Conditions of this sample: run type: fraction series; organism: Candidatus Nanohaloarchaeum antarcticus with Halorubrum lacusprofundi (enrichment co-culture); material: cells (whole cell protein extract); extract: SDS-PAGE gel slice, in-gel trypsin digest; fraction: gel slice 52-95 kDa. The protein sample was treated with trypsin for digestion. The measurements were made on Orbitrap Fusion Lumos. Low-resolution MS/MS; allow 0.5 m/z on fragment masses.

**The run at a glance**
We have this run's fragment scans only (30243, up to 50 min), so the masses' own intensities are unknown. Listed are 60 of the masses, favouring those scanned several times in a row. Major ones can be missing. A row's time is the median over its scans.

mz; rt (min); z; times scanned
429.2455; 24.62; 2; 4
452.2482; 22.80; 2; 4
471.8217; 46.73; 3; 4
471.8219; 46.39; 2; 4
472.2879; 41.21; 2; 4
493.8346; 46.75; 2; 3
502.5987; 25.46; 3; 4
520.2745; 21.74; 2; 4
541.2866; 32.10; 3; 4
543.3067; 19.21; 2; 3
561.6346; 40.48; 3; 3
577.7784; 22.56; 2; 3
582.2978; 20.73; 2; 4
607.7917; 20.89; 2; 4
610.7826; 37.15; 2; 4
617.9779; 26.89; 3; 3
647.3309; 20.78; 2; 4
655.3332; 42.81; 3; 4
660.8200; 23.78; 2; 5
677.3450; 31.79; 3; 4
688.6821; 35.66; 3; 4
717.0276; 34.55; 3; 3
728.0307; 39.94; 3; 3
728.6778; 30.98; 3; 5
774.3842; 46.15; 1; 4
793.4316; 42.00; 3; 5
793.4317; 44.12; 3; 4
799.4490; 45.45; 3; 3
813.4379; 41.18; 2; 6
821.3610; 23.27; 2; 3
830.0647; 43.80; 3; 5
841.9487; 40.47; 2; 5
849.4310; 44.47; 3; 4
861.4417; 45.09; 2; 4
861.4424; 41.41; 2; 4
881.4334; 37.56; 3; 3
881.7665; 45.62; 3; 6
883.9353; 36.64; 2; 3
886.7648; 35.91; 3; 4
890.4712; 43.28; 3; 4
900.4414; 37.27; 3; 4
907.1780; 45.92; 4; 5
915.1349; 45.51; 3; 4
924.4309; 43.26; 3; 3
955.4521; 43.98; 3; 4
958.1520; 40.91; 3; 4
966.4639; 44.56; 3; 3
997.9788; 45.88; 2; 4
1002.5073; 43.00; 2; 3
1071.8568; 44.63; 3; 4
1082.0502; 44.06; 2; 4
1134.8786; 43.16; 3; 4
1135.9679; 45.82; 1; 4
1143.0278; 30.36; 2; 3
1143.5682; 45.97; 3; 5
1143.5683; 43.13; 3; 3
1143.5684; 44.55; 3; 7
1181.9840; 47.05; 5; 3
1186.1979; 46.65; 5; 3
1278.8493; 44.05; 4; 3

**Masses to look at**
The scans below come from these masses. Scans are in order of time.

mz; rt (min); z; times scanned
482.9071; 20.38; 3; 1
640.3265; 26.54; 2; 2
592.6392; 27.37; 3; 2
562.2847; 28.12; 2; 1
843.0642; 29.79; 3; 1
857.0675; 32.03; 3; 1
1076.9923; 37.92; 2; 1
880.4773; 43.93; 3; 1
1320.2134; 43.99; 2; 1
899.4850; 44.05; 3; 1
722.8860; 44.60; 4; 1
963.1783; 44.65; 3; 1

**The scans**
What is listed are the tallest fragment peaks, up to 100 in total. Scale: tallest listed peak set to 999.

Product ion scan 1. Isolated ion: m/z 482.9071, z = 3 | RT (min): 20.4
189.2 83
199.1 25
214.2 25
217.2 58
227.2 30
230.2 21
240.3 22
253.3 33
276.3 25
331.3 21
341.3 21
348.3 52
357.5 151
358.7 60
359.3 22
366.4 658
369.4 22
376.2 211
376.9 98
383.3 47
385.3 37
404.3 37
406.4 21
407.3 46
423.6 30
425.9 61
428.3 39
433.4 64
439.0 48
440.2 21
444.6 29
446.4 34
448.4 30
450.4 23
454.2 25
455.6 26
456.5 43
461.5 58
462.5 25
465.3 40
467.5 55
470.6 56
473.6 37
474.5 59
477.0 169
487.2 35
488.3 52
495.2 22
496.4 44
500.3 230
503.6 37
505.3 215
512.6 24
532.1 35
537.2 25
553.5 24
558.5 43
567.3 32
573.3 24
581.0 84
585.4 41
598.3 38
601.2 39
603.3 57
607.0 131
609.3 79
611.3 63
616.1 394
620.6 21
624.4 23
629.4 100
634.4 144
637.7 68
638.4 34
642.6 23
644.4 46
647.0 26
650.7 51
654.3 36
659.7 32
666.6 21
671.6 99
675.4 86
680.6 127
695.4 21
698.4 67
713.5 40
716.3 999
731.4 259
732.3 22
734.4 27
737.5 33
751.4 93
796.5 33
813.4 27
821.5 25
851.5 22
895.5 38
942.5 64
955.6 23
Fragment annotation: y2 +EK at 276.3, y3 +K at 404.3, y4 +T at 505.3, y5 +E at 634.4, y6 +P at 731.4, y6²⁺ at 366.4, y10²⁺ at 616.1, y11²⁺ +E at 680.6, b2 +SE at 217.2, b6 at 716.3, b7 +P at 813.4, b8 +E at 942.5, y10-H2O²⁺ at 607.0, y11-H2O²⁺ at 671.6, a2 at 189.2, p-H2O³⁺ at 477.0, y6 13C at 732.3
ID: SEDRLDPETKEK - 99%

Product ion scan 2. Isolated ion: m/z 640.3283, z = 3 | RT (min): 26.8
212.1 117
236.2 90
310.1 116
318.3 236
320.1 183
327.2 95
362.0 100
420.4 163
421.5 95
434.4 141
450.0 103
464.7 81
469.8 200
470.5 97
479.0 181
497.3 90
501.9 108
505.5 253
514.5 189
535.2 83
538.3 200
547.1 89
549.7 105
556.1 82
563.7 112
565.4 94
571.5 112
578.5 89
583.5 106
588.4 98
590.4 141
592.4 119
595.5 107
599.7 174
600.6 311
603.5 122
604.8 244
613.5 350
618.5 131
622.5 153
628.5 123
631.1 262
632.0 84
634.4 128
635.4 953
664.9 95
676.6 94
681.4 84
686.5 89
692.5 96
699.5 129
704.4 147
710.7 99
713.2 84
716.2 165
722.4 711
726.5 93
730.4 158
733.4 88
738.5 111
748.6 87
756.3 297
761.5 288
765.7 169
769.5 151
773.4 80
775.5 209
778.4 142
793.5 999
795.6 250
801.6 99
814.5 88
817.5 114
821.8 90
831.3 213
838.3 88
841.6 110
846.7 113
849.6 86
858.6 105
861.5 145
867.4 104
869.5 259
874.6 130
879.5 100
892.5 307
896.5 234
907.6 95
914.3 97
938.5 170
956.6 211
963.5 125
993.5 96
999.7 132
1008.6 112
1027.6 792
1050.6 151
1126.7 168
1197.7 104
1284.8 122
Fragment annotation: y4 at 538.3, y5 +P at 635.4, y6 +S at 722.4, y7 +A at 793.5, y8 +V at 892.5, y9 +A at 963.5, y10 +S at 1050.6, b7 at 699.5, b8 +G at 756.3, b9 +L at 869.5, b10 +S at 956.6, b10²⁺ at 479.0, b11 +A at 1027.6, b11²⁺ at 514.5, b12 +V at 1126.7, b13 +A at 1197.7, b13²⁺ at 599.7, b14 +S at 1284.8, y6-H2O at 704.4, y7-H2O at 775.5, b7-H2O at 681.4, b10-H2O at 938.5
ID: GADREVAGLSAVASPPEHR - 99%

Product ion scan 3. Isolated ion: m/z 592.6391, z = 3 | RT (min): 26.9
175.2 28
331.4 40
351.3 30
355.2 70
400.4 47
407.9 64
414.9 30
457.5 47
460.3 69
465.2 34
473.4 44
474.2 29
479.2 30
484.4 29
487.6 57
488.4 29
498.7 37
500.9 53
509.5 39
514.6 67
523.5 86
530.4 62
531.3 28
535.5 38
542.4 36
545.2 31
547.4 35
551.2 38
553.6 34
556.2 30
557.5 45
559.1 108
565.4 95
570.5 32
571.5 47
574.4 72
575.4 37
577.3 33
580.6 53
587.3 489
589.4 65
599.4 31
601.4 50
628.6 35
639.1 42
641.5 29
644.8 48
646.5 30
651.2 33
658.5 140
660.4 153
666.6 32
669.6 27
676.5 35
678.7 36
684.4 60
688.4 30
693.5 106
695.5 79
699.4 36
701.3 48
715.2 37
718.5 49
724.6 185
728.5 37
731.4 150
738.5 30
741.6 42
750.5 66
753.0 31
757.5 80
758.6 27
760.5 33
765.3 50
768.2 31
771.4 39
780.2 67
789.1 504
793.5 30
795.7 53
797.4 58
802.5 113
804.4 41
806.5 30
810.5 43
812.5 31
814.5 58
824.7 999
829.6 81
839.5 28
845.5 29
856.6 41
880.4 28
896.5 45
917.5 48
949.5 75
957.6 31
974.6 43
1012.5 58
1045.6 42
Fragment annotation: y1 +R at 175.2, y4 +EGV at 460.3, y5 +E at 589.4, y6 +A at 660.4, y7 +A at 731.4, y8 +A at 802.5, y9 +F at 949.5, y14²⁺ at 724.6, y15²⁺ +E at 789.1, y16²⁺ +A at 824.7, b7 at 728.5, b9 +VF at 974.6, b10 +A at 1045.6, b10²⁺ at 523.5, b11²⁺ +A at 559.1
ID: KAEGDRAVFAAAEEGVR - 99%

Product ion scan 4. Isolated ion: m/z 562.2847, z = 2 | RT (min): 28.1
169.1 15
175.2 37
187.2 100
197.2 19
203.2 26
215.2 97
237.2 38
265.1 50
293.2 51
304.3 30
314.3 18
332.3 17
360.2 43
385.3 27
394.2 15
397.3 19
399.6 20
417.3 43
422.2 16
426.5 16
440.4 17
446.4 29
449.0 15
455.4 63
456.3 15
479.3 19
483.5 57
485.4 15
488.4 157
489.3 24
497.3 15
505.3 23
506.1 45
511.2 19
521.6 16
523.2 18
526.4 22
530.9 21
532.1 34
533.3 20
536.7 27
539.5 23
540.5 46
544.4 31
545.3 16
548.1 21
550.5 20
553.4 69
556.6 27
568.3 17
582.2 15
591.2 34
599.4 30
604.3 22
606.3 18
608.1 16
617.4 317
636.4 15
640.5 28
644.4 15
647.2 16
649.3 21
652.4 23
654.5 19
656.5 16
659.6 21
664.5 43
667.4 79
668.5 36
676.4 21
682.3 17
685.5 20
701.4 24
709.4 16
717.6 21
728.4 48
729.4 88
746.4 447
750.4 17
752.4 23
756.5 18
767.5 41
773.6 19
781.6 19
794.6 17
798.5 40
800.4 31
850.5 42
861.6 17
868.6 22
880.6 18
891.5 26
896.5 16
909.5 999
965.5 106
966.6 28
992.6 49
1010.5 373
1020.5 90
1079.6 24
Fragment annotation: y1 +R at 175.2, y2 +E at 304.3, y3 +I at 417.3, y4 +A at 488.4, y5 +E at 617.4, y6 +E at 746.4, y7 +Y at 909.5, y8 +T at 1010.5, b2 +LT at 215.2, y5-H2O at 599.4, y6-H2O at 728.4, y6-NH3 at 729.4, y7-H2O at 891.5, y8-H2O at 992.6, b3-H2O at 360.2, a2 at 187.2
ID: LTYEEAIER - 99%

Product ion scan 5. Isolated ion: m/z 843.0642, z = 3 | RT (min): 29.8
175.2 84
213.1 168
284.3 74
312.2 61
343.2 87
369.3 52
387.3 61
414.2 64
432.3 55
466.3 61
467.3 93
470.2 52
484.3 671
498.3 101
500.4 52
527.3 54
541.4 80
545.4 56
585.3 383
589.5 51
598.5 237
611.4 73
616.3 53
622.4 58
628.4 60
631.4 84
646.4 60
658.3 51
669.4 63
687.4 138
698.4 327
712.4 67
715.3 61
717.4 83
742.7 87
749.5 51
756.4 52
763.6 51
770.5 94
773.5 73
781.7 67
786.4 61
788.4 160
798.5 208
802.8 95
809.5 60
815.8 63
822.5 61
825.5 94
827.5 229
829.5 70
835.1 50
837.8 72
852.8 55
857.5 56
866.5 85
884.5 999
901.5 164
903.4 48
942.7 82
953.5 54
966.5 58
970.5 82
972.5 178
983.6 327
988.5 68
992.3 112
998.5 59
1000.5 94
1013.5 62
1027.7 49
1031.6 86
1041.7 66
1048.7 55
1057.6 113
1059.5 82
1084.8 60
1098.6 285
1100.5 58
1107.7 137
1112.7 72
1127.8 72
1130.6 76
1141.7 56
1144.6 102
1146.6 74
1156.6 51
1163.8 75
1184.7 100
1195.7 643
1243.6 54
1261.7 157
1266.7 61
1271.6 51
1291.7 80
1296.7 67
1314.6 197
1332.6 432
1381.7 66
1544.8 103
Fragment annotation: y1 +R at 175.2, y3 +PD at 387.3, y4 +P at 484.3, y5 +T at 585.3, y6 +L at 698.4, y7 +E at 827.5, y8 +G at 884.5, y9 +V at 983.6, y10 +D at 1098.6, y11 +P at 1195.7, y11²⁺ at 598.5, y12 +A at 1266.7, y13 +D at 1381.7, y18²⁺ at 992.3, y19²⁺ +L at 1048.7, y21²⁺ +SA at 1127.8, b5 at 432.3, b6 +L at 545.4, b7 +T at 646.4, b10 +KQE at 1031.6, b11 +D at 1146.6, b12 +D at 1261.7, b12²⁺ at 631.4, b13 +A at 1332.6, b14²⁺ +P at 715.3, b15 +D at 1544.8, b16²⁺ +V at 822.5, y3-H2O at 369.3, y4-H2O at 466.3, y4-NH3 at 467.3, y7-H2O at 809.5, y8-H2O at 866.5, y9-NH3 at 966.5, b4-H2O at 343.2, b6-H2O at 527.3, b8-H2O at 756.4, b12-H2O at 1243.6, b13-H2O at 1314.6
ID: SDASALTKQEDDAPDVGELTPPDR - 99%

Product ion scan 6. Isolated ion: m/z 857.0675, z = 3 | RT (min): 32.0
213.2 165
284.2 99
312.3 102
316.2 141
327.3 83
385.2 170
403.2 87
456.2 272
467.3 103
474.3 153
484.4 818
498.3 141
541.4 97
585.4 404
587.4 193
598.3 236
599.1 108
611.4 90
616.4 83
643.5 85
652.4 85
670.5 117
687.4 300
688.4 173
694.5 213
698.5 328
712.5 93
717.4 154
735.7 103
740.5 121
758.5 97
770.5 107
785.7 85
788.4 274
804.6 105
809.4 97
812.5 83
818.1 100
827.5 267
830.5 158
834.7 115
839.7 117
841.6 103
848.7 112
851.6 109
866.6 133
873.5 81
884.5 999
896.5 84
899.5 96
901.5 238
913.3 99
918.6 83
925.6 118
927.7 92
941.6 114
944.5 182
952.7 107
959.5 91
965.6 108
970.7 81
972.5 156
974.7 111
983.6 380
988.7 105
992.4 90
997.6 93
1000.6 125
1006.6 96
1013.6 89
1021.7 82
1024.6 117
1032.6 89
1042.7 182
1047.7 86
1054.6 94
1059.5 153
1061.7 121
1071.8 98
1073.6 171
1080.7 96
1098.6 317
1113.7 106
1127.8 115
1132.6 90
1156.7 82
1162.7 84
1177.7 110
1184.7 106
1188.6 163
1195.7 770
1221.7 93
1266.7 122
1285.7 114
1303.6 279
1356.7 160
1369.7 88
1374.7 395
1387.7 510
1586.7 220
Against scan 5, this peptide measures about 42.01 Da heavier. Shared peaks include scan 5's y7, y8, y9, y10, y11, y11²⁺, y12 and y21²⁺. Moved by the same mass: that scan's b5 to 474.3, b6 to 587.4, b10 to 1073.6, b11 to 1188.6, b12 to 1303.6.
Fragment annotation: y4 at 484.4, y5 +T at 585.4, y6 +L at 698.5, y7 +E at 827.5, y8 +G at 884.5, y9 +V at 983.6, y10 +D at 1098.6, y11 +P at 1195.7, y11²⁺ at 598.3, y12 +A at 1266.7, y17²⁺ at 941.6, y21²⁺ at 1127.8, b3 +[+42.0106]-SDA at 316.2, b4 +S at 403.2, b5 +A at 474.3, b6 +L at 587.4, b9 +TKQ at 944.5, b10 +E at 1073.6, b11 +D at 1188.6, b12 +D at 1303.6, b12²⁺ at 652.4, b13 +A at 1374.7, b15 +PD at 1586.7, y4-NH3 at 467.3, y9-H2O at 965.6, y11-H2O at 1177.7, b4-H2O at 385.2, b5-H2O at 456.2, b12-H2O²⁺ at 643.5, b13-H2O at 1356.7
ID: [+42.0106]-SDASALTKQEDDAPDVGELTPPDR - 99%

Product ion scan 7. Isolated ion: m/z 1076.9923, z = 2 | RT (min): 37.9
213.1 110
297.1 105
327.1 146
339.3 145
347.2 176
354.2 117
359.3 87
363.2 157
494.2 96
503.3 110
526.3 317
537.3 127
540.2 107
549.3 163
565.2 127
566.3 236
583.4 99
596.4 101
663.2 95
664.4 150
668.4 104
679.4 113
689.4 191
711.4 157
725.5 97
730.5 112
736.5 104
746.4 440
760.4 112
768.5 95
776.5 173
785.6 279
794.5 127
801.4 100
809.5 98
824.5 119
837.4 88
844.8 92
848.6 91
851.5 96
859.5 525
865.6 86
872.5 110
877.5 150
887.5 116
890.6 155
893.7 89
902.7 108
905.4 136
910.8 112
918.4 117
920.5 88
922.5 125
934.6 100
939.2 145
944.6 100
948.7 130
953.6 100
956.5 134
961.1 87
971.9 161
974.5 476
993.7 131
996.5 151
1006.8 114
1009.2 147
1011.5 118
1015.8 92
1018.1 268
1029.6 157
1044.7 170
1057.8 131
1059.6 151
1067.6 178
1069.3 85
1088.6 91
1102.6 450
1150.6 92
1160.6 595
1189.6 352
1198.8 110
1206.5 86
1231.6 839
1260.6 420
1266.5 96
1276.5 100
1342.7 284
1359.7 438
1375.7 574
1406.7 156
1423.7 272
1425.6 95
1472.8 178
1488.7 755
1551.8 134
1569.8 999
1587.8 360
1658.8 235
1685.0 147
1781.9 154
Fragment annotation: y3 +AIR at 359.3, y9 at 1102.6, y10 +S at 1189.6, y11 +A at 1260.6, y12 +D at 1375.7, y13 +L at 1488.7, y14 +V at 1587.8, y14²⁺ at 794.5, y15 +A at 1658.8, y17²⁺ +DF at 961.1, y18²⁺ +A at 996.5, b3 +C[+57.0215]AD at 347.2, b4 +F at 494.2, b5 +A at 565.2, b6 +V at 664.4, y7-H2O at 801.4, a5 at 537.3, p-H2O²⁺ at 1067.6
ID: C[+57.0215]ADFAVLDASPWEESDAIR as its M+1 isotope - 99%

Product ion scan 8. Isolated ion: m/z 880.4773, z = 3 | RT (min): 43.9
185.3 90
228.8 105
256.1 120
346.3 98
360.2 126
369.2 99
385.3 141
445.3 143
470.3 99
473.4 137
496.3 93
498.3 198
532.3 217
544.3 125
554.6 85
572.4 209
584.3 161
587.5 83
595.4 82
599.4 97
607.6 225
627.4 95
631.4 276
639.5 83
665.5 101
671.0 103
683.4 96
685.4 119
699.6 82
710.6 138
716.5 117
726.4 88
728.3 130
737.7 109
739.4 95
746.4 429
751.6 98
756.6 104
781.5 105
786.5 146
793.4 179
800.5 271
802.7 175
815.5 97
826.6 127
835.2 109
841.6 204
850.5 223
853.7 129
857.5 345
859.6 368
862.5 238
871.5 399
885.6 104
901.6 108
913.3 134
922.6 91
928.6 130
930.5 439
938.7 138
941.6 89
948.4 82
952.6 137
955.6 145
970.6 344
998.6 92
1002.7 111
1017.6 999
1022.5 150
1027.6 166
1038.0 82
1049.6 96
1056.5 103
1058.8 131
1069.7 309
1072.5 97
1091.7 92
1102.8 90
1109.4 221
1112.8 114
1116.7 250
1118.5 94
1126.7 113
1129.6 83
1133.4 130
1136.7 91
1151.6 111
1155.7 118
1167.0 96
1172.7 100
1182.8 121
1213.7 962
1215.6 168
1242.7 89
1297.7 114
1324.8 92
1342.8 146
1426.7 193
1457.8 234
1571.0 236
Fragment annotation: y3 +QAK at 346.3, y4 +V at 445.3, y5 +S at 532.3, y6 +V at 631.4, y7 +D at 746.4, y8 +L at 859.6, y9 +A at 930.5, y10 +S at 1017.6, y11 +V at 1116.7, y12 +P at 1213.7, y12²⁺ at 607.6, y13 +E at 1342.8, y14 +D at 1457.8, y15 +L at 1571.0, b3 +ALA at 256.1, b4 +L at 369.2, b5 +E at 498.3, b6 +P at 595.4, b8 +DF at 857.5, b9 +L at 970.6, b10 +V at 1069.7, b11 +L at 1182.8, b12 +D at 1297.7, b13 +E at 1426.7, y8-H2O at 841.6, b9-H2O at 952.6, b18-H2O²⁺ at 938.7, b2 or b4²⁺ at 185.3
ID: ALALEPDFLVLDEPVSALDVSVQAK - 99%

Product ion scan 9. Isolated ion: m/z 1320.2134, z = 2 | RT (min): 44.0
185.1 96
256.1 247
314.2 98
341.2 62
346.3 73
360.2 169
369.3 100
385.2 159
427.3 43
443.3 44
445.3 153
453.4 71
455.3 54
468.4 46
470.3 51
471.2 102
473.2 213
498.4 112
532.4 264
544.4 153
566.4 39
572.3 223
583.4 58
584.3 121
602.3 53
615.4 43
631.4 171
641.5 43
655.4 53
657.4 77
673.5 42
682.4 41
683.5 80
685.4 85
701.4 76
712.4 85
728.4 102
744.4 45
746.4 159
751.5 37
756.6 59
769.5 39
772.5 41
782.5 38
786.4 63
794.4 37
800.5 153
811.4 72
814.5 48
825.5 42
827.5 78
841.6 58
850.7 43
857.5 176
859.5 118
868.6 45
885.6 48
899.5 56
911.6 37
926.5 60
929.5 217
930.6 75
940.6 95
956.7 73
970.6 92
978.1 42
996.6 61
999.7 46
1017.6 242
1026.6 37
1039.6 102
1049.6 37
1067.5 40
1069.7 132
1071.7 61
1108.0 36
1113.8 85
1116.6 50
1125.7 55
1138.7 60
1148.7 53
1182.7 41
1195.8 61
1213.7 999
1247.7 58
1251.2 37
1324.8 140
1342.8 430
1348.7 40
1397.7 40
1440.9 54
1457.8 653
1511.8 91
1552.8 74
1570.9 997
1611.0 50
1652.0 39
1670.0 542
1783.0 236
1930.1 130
The same neutral mass as scan 8, in a different charge state and at about the same time. Shared peaks include scan 8's y8, y9, y10, y11, y12, y13, y14 and y15.
Fragment annotation: y3 +QAK at 346.3, y4 +V at 445.3, y5 +S at 532.4, y6 +V at 631.4, y7 +D at 746.4, y8 +L at 859.5, y9 +A at 930.6, y10 +S at 1017.6, y11 +V at 1116.6, y12 +P at 1213.7, y13 +E at 1342.8, y14 +D at 1457.8, y15 +L at 1570.9, y16 +V at 1670.0, y17 +L at 1783.0, y18 +F at 1930.1, y20²⁺ +PD at 1071.7, b2 +AL at 185.1, b3 +A at 256.1, b4 +L at 369.3, b5 +E at 498.4, b8 +PDF at 857.5, b9 +L at 970.6, b10 +V at 1069.7, b11 +L at 1182.7, y4-H2O at 427.3, y7-H2O at 728.4, y8-H2O at 841.6, y10-H2O at 999.7, y12-H2O at 1195.8, y13-H2O at 1324.8, y14-NH3 at 1440.9, y15-H2O at 1552.8, y16-H2O at 1652.0, a5 at 470.3, a7 at 682.4
ID: ALALEPDFLVLDEPVSALDVSVQAK - 99%

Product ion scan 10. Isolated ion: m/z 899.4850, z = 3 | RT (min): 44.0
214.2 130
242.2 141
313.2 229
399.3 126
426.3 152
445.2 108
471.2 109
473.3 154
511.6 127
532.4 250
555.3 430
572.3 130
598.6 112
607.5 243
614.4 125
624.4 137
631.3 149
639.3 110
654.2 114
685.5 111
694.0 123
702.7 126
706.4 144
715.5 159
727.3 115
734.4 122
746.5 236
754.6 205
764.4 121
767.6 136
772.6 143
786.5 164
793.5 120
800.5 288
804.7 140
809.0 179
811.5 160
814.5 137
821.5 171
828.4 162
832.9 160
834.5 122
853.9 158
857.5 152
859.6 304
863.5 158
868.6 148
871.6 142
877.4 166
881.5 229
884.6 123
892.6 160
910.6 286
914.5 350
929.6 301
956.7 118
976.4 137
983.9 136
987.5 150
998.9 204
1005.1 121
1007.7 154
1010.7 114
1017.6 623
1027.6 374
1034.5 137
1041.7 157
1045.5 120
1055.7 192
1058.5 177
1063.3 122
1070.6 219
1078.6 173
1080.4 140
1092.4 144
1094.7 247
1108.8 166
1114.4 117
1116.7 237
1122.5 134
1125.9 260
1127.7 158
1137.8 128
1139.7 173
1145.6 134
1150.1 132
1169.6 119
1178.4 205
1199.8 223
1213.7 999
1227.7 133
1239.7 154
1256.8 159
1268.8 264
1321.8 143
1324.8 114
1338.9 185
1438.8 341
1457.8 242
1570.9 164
Relative to scan 9, the neutral mass is about 57.02 Da heavier. Recurring here: that scan's y5, y7, y8, y10, y11, y12, y14 and y15. Moved by the same mass: that scan's b2 to 242.2, b3 to 313.2, b4 to 426.3, b5 to 555.3, b8 to 914.5.
Fragment annotation: y4 at 445.2, y5 +S at 532.4, y7 +DV at 746.5, y8 +L at 859.6, y10 +SA at 1017.6, y11 +V at 1116.7, y12 +P at 1213.7, y12²⁺ at 607.5, y14 +DE at 1457.8, y15 +L at 1570.9, b2 +[+57.0215]-AL at 242.2, b3 +A at 313.2, b4 +L at 426.3, b5 +E at 555.3, b8 +PDF at 914.5, b9 +L at 1027.6, b11 +VL at 1239.7, b18²⁺ at 976.4, y6-NH3 at 614.4, a2 at 214.2
ID: [+57.0215]-ALALEPDFLVLDEPVSALDVSVQAK - 75%

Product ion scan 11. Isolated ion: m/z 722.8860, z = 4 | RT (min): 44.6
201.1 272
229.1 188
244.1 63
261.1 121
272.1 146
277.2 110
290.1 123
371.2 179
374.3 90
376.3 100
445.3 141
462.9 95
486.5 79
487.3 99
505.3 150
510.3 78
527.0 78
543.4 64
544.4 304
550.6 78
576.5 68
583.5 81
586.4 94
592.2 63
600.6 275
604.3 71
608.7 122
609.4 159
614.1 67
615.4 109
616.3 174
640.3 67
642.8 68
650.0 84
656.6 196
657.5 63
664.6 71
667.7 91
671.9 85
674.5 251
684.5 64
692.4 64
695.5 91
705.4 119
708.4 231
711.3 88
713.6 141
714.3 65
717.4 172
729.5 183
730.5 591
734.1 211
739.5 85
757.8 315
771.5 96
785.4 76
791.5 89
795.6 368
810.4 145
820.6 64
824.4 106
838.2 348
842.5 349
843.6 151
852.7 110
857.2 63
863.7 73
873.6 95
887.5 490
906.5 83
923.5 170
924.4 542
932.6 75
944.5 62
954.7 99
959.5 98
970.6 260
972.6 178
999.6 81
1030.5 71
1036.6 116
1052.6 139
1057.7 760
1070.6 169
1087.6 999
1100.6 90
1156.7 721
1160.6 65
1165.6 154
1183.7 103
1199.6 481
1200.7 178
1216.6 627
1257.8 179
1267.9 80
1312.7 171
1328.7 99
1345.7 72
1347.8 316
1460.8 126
Fragment annotation: y3 +AKR at 374.3, y4 +A at 445.3, y5 +V at 544.4, y6 +A at 615.4, y7 +D at 730.5, y8 +I at 843.6, y9 +E at 972.6, y10 +D at 1087.6, y12 +FI at 1347.8, y12²⁺ at 674.5, y13 +I at 1460.8, y20³⁺ at 734.1, y21³⁺ +A at 757.8, y22³⁺ +L at 795.6, y23³⁺ +E at 838.2, y24³⁺ +F at 887.5, b2 +DL at 229.1, b3 +F at 376.3, b4 +E at 505.3, b10 at 1160.6, b12 +PA at 1328.7, b13²⁺ +V at 714.3, b23²⁺ at 1257.8, b13-H2O²⁺ at 705.4, a2 at 201.1
ID: DLFELAGEREPAVIFIDEIDAVAAKR as its M+1 isotope - 99%

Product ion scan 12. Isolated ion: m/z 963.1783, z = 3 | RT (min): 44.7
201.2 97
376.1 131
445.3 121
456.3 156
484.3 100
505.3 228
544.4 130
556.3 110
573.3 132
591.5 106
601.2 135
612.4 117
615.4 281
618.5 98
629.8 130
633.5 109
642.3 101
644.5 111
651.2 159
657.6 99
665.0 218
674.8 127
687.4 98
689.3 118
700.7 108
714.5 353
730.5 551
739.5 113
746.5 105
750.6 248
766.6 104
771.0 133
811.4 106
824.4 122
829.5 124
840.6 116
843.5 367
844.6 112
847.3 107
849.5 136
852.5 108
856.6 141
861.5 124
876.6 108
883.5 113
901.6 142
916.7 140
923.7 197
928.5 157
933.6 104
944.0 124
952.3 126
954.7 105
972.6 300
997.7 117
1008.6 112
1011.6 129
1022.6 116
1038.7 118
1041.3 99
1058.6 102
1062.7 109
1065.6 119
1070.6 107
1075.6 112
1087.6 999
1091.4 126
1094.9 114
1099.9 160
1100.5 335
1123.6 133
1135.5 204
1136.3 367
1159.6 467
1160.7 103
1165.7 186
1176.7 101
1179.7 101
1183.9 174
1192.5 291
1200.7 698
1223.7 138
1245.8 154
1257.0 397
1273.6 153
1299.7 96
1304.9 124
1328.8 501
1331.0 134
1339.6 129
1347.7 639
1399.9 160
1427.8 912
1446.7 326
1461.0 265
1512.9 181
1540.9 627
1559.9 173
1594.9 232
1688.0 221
Fragment annotation: y4 at 445.3, y5 +V at 544.4, y6 +A at 615.4, y7 +D at 730.5, y8 +I at 843.5, y9 +E at 972.6, y10 +D at 1087.6, y11 +I at 1200.7, y12 +F at 1347.7, y13 +I at 1461.0, y14 +V at 1559.9, y20²⁺ at 1100.5, y22²⁺ +LA at 1192.5, y23²⁺ +E at 1257.0, b3 +DLF at 376.1, b4 +E at 505.3, b5 +L at 618.5, b6 +A at 689.3, b7 +G at 746.5, b12 at 1328.8, b12²⁺ at 665.0, b13 +V at 1427.8, b13²⁺ at 714.5, b14 +I at 1540.9, b14²⁺ at 771.0, b15 +F at 1688.0, a2 at 201.2
ID: DLFELAGEREPAVIFIDEIDAVAAKR - 99%

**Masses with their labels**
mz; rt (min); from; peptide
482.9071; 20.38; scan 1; SEDRLDPETKEK
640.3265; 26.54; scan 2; GADREVAGLSAVASPPEHR
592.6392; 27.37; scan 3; KAEGDRAVFAAAEEGVR
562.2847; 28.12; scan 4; LTYEEAIER
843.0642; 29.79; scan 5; SDASALTKQEDDAPDVGELTPPDR
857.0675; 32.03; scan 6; [+42.0106]-SDASALTKQEDDAPDVGELTPPDR
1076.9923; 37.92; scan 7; C[+57.0215]ADFAVLDASPWEESDAIR as its M+1 isotope
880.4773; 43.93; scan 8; ALALEPDFLVLDEPVSALDVSVQAK
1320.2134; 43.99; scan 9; ALALEPDFLVLDEPVSALDVSVQAK
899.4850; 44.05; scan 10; [+57.0215]-ALALEPDFLVLDEPVSALDVSVQAK (uncertain)
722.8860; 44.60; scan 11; DLFELAGEREPAVIFIDEIDAVAAKR as its M+1 isotope
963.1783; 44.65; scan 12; DLFELAGEREPAVIFIDEIDAVAAKR